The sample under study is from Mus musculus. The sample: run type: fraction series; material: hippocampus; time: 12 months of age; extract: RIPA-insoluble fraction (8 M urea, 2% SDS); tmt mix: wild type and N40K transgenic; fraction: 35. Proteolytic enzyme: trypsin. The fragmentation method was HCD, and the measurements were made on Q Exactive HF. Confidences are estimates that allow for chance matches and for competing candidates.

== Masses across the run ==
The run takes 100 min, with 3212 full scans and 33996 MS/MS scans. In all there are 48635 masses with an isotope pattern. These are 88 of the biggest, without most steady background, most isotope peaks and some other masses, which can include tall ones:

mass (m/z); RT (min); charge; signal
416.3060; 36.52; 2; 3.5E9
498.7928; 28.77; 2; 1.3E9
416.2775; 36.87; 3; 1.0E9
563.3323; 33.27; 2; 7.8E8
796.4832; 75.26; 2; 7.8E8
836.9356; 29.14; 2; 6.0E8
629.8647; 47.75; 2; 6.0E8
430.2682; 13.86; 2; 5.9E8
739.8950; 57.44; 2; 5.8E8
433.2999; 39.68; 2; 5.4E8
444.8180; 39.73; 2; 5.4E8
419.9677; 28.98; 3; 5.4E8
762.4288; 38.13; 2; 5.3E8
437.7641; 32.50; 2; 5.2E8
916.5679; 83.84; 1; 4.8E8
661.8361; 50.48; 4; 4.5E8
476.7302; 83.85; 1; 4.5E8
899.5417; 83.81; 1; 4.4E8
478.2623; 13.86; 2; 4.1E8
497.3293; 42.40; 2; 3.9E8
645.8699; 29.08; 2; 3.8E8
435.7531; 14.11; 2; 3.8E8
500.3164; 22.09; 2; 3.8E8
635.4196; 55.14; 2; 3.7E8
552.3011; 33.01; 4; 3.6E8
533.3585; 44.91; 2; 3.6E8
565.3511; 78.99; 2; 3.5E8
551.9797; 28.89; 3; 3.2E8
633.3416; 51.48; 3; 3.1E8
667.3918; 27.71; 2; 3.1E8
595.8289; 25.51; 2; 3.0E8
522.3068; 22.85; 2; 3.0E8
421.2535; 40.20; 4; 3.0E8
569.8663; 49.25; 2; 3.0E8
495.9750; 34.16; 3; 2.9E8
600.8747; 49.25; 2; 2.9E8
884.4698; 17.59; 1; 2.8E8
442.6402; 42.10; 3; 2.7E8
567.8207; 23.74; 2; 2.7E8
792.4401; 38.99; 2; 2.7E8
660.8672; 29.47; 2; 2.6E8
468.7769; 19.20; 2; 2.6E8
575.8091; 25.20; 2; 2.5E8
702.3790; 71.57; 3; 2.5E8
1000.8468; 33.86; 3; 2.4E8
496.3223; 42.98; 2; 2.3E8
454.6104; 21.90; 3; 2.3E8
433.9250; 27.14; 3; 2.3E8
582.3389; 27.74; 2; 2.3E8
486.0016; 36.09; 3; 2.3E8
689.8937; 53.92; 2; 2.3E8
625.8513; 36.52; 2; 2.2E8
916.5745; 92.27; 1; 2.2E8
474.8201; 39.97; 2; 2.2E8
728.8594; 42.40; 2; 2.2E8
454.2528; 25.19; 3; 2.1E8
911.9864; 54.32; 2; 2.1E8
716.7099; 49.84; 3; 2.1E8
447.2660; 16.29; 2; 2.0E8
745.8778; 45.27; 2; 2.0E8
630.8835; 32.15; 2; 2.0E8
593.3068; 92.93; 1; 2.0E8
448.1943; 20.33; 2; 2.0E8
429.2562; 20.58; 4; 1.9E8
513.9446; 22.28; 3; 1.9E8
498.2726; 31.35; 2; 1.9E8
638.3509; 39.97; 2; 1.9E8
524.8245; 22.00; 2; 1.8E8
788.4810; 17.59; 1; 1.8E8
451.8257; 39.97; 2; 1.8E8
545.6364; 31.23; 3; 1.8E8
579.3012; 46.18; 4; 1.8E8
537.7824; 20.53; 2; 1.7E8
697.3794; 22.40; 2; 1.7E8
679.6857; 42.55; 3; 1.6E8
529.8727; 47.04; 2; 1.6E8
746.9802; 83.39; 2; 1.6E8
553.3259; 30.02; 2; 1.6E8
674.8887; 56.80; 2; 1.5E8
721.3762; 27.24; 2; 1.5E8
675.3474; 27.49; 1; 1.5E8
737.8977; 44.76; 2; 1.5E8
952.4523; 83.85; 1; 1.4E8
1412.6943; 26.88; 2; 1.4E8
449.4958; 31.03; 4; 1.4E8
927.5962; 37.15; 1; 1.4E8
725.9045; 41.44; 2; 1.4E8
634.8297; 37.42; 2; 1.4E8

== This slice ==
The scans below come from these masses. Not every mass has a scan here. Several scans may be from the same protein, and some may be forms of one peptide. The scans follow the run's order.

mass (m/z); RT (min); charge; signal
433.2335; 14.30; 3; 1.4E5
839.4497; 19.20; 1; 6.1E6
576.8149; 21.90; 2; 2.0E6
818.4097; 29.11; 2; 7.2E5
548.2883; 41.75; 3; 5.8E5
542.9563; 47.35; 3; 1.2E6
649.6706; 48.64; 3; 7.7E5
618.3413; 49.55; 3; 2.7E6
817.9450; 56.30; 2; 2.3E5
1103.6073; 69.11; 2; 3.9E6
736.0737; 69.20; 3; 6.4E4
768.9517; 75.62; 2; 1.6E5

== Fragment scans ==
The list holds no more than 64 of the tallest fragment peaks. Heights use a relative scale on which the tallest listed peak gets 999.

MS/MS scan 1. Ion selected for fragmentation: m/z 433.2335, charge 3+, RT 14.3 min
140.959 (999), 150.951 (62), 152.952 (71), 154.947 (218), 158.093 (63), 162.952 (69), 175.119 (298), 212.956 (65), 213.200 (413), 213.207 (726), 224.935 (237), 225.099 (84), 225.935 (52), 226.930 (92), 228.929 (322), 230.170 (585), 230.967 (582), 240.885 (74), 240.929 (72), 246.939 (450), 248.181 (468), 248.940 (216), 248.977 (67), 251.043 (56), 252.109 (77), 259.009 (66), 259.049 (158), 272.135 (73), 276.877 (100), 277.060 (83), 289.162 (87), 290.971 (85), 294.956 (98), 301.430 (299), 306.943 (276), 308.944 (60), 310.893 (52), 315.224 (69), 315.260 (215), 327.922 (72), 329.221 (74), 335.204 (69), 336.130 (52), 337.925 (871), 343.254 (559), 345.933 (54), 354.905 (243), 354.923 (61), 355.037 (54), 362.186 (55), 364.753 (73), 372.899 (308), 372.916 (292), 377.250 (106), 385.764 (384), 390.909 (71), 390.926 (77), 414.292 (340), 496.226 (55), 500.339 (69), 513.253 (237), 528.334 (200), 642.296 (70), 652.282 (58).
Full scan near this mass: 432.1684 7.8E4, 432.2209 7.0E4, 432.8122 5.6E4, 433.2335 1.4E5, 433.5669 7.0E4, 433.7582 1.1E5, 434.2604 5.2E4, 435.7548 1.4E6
What each peak is: whole tag (230.170); b1 (343.254); b2 (414.292); y1 (175.119); y4 (513.253); a1 (315.260); b3 (528.334); y2 (289.162); y2-NH3 (272.135); y5 (642.296); a3 (500.339); y1-NH3 (158.093); y4-NH3 (496.226)
Possible identities:
- [TMT6plex]-LANQESHNR (0.99)

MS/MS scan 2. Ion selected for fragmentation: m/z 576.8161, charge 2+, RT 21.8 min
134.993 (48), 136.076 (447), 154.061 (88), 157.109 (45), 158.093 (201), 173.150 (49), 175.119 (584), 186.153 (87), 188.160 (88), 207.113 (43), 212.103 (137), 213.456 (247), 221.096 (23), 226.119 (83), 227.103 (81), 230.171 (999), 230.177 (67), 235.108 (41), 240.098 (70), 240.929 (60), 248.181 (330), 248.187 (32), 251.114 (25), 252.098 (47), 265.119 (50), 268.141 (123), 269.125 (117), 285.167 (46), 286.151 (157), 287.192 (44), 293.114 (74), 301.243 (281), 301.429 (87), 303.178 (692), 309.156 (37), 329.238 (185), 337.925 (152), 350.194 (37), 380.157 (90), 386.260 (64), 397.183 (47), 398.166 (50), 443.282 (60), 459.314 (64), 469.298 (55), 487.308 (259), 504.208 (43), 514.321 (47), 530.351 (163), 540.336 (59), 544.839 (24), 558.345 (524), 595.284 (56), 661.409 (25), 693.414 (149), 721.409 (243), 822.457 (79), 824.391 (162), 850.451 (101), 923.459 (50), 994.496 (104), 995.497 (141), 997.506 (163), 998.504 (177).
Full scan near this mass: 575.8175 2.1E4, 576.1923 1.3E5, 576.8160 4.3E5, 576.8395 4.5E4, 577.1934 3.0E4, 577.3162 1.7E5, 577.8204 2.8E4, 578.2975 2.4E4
What each peak is: whole tag (230.171); y2 (303.178); y1 (175.119); b4 (558.345); immonium Y (136.076); a1 (301.243); b3 (487.308); b5 (721.409); y1-NH3 (158.093); b1 (329.238); a4 (530.351); y7 (824.391); y2-NH3 (286.151); a5 (693.414); b6 (850.451); a6 (822.457); int YE (293.114); a3 (459.314); b2 (386.260); b4-H2O (540.336); y4 (595.284); b3-H2O (469.298); int YE-CO (265.119); y2-H2O (285.167); y1-H2O (157.109); int AY-CO (207.113); int AY (235.108)
Possible identities:
- [TMT6plex]-VGTAYEQR (0.99)

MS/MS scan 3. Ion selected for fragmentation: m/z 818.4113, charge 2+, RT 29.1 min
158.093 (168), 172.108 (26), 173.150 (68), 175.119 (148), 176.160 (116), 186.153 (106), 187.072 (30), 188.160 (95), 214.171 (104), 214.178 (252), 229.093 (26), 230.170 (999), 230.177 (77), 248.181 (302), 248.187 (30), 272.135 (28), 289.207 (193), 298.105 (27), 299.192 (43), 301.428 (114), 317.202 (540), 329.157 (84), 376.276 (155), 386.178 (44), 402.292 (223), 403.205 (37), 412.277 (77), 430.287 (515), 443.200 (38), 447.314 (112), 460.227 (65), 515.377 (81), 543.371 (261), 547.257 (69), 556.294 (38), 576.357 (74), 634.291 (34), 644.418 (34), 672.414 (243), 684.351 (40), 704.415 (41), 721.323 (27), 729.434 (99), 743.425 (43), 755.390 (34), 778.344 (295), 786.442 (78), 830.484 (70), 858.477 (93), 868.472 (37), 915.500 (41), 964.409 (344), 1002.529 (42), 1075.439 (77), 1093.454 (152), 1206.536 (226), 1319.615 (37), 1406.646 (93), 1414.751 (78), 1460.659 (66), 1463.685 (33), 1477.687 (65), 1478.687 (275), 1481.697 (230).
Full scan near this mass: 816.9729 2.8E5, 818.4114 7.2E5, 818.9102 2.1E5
What each peak is: whole tag (230.170); b1 (317.202); b2 (430.287); y12 (964.409); y10 (778.344); b3 (543.371); b4 (672.414); y14 (1206.536); a2 (402.292); a1 (289.207); y1-NH3 (158.093); y13 (1093.454); y1 (175.119); b5 (729.434); b6 (858.477); y4-NH3 (329.157); a3 (515.377); y13-H2O (1075.439); b2-H2O (412.277); a6 (830.484); y7 (547.257); y6 (460.227); y5-NH3 (386.178); b8 (1002.529); b7 (915.500); y6-NH3 (443.200); y5 (403.205); y15 (1319.615); y8 (634.291); a4 (644.418); int EG (187.072); y3-NH3 (272.135); y9 (721.323); int GGGG (229.093)
Possible identities:
- [TMT6plex]-SLLEGEGSSSGGGGGR (0.99)

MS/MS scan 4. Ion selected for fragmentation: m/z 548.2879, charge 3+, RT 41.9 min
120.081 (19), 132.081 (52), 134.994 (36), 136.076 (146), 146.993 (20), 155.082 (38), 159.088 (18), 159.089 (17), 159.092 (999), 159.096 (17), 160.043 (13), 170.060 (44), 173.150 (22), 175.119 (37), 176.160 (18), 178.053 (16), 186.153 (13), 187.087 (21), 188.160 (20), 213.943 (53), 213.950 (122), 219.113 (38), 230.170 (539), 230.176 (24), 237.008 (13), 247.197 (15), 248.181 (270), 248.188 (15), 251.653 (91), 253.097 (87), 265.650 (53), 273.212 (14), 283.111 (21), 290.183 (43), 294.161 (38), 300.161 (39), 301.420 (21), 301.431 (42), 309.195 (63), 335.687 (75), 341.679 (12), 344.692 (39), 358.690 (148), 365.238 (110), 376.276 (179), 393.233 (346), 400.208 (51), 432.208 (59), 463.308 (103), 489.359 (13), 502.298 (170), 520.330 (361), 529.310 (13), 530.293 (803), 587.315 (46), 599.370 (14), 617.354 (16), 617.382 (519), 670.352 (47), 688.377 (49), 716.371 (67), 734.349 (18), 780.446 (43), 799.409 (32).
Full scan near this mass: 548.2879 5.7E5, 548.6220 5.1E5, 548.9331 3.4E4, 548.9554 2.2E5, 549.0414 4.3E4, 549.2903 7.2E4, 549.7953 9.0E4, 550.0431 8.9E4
What each peak is: immonium W (159.092); b2 (530.293); whole tag (230.170); y4 (617.382); y3 (520.330); b1 (393.233); y1 (376.276); a2 (502.298); b3++ (358.690); immonium Y (136.076); a1 (365.238); y2 (463.308); b3 (716.371); y4++ (309.195); b4++ (432.208); b2++ (265.650); a3 (688.377); y5 (780.446); int PG (155.082); b4-CH4SO (799.409); y4-H2O (599.370)
Possible identities:
- [TMT6plex]-YHWM[Oxidation]YPGSK[TMT6plex] (0.99)

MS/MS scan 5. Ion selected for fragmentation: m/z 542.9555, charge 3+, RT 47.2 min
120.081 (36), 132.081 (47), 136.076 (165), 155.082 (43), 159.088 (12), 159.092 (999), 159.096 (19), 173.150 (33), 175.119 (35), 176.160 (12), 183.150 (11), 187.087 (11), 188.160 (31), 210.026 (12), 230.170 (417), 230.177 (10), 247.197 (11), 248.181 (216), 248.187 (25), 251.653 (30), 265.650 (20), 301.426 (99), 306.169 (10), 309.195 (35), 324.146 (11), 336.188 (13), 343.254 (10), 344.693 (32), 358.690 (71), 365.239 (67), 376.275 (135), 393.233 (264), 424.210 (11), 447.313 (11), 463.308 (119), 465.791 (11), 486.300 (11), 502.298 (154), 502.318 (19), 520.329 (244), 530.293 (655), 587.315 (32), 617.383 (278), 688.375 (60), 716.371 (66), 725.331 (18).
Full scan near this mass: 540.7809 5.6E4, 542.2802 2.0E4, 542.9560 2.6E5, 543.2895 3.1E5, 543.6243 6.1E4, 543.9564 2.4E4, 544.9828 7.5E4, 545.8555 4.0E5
Against scan 4, the neutral mass is about 16.00 Da lighter. The peaks in common include that scan's b2++, b3, b3++, y1, y2, y3, y4 and y4++. Shifted by that mass, divided by the ion's charge: scan 4's b4++ to 424.210.
What each peak is: immonium W (159.092); b2 (530.293); whole tag (230.170); y4 (617.383); b1 (393.233); y3 (520.329); immonium Y (136.076); a2 (502.298); y1 (376.275); y2 (463.308); b3++ (358.690); a1 (365.239); b3 (716.371); a3 (688.375); int PG (155.082); y4++ (309.195); b2++ (265.650); y3-H2O (502.318); int HW (324.146); b4++ (424.210)
Possible identities:
- [TMT6plex]-YHWMYPGSK[TMT6plex] (0.99)

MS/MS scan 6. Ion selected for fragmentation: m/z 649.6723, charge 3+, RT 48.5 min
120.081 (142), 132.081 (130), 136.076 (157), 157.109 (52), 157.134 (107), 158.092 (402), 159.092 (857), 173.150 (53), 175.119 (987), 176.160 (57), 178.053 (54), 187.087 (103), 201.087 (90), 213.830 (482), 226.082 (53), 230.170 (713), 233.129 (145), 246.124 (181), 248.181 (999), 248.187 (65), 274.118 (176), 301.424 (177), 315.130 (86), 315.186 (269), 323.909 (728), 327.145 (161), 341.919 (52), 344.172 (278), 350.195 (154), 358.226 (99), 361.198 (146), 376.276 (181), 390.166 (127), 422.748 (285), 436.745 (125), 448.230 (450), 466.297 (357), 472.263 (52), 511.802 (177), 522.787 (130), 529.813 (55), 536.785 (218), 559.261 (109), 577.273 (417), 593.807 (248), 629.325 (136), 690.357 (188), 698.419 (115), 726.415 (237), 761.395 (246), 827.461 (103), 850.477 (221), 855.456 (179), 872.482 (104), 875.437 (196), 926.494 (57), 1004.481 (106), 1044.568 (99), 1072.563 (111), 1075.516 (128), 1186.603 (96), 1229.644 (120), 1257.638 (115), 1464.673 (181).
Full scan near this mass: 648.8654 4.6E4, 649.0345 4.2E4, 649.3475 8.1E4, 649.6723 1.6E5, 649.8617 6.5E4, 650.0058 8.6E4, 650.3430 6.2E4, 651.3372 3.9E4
What each peak is: y1 (175.119); immonium W (159.092); whole tag (230.170); y3 (448.230); y4 (577.273); y1-NH3 (158.092); b2-NH3 (466.297); y2-NH3 (344.172); b8++ (593.807); y6 (761.395); b4-NH3 (726.415); b7++ (536.785); y7 (875.437); y5 (690.357); y12 (1464.673); int SW-CO (246.124); b5-NH3 (855.456); int SW (274.118); immonium Y (136.076); y2 (361.198); b9++ (629.325); y9 (1075.516); int PYE (390.166); b5++ (436.745); a9 (1229.644); b9 (1257.638); b7 (1072.563); y4-H2O (559.261); y8 (1004.481); b5 (872.482); a7 (1044.568); b8 (1186.603); int EA (201.087); int AEN (315.130); b6-NH3 (926.494); y1-H2O (157.109); b6++ (472.263)
Possible identities:
- [TMT6plex]-PRPYEAENAIESWR (0.99)

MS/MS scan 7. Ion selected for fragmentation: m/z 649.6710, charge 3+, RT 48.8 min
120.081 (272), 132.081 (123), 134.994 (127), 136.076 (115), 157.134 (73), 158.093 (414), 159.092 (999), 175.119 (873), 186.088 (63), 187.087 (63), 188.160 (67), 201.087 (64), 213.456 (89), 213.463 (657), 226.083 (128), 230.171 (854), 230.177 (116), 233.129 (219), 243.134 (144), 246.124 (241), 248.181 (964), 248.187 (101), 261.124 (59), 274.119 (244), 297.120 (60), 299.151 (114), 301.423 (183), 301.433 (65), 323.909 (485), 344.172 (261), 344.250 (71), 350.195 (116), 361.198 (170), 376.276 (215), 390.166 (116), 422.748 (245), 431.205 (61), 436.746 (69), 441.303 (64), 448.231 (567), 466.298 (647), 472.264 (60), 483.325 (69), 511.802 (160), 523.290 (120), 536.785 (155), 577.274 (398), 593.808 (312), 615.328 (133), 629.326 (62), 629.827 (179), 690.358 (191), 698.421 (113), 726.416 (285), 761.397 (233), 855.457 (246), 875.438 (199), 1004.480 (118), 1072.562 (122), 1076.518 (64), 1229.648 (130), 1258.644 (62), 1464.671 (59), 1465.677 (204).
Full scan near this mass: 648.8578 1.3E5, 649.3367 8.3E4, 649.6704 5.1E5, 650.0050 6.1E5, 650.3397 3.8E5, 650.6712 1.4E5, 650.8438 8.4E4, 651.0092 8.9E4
The same precursor as scan 6 and at about the same time. Shared peaks include that scan's y2, y3, y4, y5, y6, y7, y8 and y12.
What each peak is: immonium W (159.092); y1 (175.119); whole tag (230.171); b2-NH3 (466.298); y3 (448.231); y1-NH3 (158.093); y4 (577.274); b8++ (593.808); b4-NH3 (726.416); y2-NH3 (344.172); b5-NH3 (855.457); int SW (274.119); int SW-CO (246.124); y6 (761.397); int PY-CO (233.129); y7 (875.438); y5 (690.358); y2 (361.198); b7++ (536.785); int IE (243.134); b7 (1072.562); y8 (1004.480); int PYE (390.166); immonium Y (136.076); b2 (483.325); b5++ (436.746); int EA (201.087); int NA (186.088); b9++ (629.326); y3-NH3 (431.205); b6++ (472.264); y12 (1464.671); int PY (261.124)
Possible identities:
- [TMT6plex]-PRPYEAENAIESWR (0.99)

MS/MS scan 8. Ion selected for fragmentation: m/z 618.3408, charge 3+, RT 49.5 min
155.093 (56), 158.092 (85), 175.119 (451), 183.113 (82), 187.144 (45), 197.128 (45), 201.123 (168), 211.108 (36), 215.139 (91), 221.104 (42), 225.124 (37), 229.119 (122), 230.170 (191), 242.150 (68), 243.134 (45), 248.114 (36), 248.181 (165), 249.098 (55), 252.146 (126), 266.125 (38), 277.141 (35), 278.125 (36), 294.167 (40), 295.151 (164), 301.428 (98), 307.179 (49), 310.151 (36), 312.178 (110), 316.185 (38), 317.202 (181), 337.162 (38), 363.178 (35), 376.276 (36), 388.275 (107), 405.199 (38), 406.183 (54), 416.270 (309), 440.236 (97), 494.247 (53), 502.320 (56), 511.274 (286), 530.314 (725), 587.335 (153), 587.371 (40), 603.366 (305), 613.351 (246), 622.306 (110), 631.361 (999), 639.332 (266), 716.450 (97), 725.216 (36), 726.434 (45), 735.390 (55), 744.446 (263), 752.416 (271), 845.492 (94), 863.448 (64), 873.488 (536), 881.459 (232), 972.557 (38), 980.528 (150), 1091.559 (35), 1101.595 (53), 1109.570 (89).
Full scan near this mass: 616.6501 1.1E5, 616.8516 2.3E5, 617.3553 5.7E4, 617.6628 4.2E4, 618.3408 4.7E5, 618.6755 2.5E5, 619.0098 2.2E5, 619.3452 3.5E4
What each peak is: b4 (631.361); b3 (530.314); b6 (873.488); y1 (175.119); b2 (416.270); a4 (603.366); y4 (511.274); y6 (752.416); y5 (639.332); b5 (744.446); b4-H2O (613.351); y7 (881.459); whole tag (230.170); b1 (317.202); int EV-CO (201.123); y2-NH3 (295.151); y8 (980.528); int EV (229.119); y5-NH3 (622.306); y2 (312.178); a2 (388.275); y3 (440.236); a5 (716.450); a6 (845.492); int TL (215.139); y9 (1109.570); y1-NH3 (158.092); int LQ (242.150); y7-H2O (863.448); a3 (502.320); y6-NH3 (735.390); y4-NH3 (494.247); b8 (1101.595); int LE (243.134); int TL-CO (187.144); b5-H2O (726.434); int TL-H2O (197.128); y2-H2O (294.167); b7 (972.557); int QH (266.125); int AQH (337.162); int LE-H2O (225.124); int EV-H2O (211.108); y9-H2O (1091.559)
Possible identities:
- [TMT6plex]-SVNTLEVELQAQHR (0.99)

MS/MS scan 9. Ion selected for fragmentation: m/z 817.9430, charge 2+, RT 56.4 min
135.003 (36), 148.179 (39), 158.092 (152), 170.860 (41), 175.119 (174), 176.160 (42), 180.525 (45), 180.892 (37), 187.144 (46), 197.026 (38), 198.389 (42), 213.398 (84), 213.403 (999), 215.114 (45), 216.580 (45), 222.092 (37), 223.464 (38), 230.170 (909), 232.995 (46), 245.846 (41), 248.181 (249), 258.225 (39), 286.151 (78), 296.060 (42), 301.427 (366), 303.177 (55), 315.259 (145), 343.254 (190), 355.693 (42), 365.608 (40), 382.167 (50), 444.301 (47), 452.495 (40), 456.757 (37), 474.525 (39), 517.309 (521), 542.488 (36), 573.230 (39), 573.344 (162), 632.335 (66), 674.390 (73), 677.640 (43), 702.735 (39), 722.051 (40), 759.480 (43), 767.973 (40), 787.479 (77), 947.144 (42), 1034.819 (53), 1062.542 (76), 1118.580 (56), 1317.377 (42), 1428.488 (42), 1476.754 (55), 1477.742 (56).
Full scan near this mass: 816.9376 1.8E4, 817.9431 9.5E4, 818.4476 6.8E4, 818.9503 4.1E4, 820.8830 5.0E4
What each peak is: whole tag (230.170); y5 (517.309); b1 (343.254); y1 (175.119); b3 (573.344); y1-NH3 (158.092); a1 (315.259); y3-NH3 (286.151); b5 (787.479); y10 (1062.542); b4 (674.390); y6 (632.335); b8 (1118.580); y3 (303.177); b2 (444.301); y2-NH3 (215.114); a5 (759.480)
Possible identities:
- [TMT6plex]-LTETLSEDTLAGR (0.99)

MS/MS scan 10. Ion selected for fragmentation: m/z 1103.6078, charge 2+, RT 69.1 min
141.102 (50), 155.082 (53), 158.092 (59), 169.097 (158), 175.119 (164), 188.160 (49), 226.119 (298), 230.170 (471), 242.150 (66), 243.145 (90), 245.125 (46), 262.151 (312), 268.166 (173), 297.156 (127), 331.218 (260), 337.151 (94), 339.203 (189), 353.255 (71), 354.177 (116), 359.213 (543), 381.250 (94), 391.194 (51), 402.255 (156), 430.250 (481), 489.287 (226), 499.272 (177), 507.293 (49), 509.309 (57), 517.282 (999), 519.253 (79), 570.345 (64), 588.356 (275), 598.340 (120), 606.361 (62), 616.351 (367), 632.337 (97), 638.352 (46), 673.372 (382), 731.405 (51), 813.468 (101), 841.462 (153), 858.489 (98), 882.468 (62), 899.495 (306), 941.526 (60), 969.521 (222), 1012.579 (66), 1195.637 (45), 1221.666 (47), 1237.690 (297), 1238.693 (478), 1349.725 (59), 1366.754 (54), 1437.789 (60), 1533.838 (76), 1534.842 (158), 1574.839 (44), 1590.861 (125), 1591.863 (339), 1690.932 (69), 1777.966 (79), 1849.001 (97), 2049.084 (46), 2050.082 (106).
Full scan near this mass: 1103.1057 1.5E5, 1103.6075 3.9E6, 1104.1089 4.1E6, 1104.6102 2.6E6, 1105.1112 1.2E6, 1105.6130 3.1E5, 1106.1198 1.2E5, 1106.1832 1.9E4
What each peak is: b3 (517.282); b1 (359.213); b2 (430.250); whole tag (230.170); b5 (673.372); b4 (616.351); y2 (262.151); y8 (899.495); int QP (226.119); y11 (1237.690); a4 (588.356); a1 (331.218); a3 (489.287); b8 (969.521); int PQL (339.203); b3-H2O (499.272); int PAV (268.166); y1 (175.119); int PA (169.097); a2 (402.255); b7 (841.462); int PAQ (297.156); y15 (1590.861); b4-H2O (598.340); int QPQ (354.177); a7 (813.468); y5 (632.337); int LPAV (381.250); y4 (519.253); y14 (1533.838); int QL (242.150); y9 (1012.579); int PQLPAV (606.361); y8-NH3 (882.468); a8 (941.526); y1-NH3 (158.092); int PAVLQ (509.309); int GP (155.082); y3 (391.194); y6 (731.405); int PA-CO (141.102); int PQLPA (507.293); int PAVLQE (638.352); y2-NH3 (245.125)
Possible identities:
- [TMT6plex]-EASVGPAQPQLPAVLQESR (0.99)

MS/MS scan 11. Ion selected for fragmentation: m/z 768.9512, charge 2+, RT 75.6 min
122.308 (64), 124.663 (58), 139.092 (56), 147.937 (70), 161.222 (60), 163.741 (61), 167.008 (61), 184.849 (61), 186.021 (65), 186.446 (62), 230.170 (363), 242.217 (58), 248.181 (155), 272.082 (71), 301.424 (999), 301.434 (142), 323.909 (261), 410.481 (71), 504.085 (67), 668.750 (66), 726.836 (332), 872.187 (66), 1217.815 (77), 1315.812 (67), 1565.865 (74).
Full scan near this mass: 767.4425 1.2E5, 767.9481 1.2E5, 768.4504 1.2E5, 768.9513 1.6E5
What each peak is: no ion series assigned
Possible identities: no confident match

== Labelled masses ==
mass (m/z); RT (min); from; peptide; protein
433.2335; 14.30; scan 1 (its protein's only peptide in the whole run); [TMT6plex]-LANQESHNR; Filip1 (rests on one peptide)
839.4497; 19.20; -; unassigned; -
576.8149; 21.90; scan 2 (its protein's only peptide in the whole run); [TMT6plex]-VGTAYEQR; Wrap73 (rests on one peptide)
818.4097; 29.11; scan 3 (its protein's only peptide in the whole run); [TMT6plex]-SLLEGEGSSSGGGGGR; Krt10 (or a close relative), a contaminant (rests on one peptide)
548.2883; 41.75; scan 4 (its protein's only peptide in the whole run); [TMT6plex]-YHWM[Oxidation]YPGSK[TMT6plex]; Gpm6b (rests on one peptide)
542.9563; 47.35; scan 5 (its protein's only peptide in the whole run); [TMT6plex]-YHWMYPGSK[TMT6plex]; Gpm6b (rests on one peptide)
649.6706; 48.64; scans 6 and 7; [TMT6plex]-PRPYEAENAIESWR; Capza2
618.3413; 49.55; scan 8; [TMT6plex]-SVNTLEVELQAQHR; -
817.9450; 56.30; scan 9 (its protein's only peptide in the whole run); [TMT6plex]-LTETLSEDTLAGR; Helz (rests on one peptide)
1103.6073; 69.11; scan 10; [TMT6plex]-EASVGPAQPQLPAVLQESR; Ogdhl
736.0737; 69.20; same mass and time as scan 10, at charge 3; [TMT6plex]-EASVGPAQPQLPAVLQESR; Ogdhl
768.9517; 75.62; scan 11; unassigned; -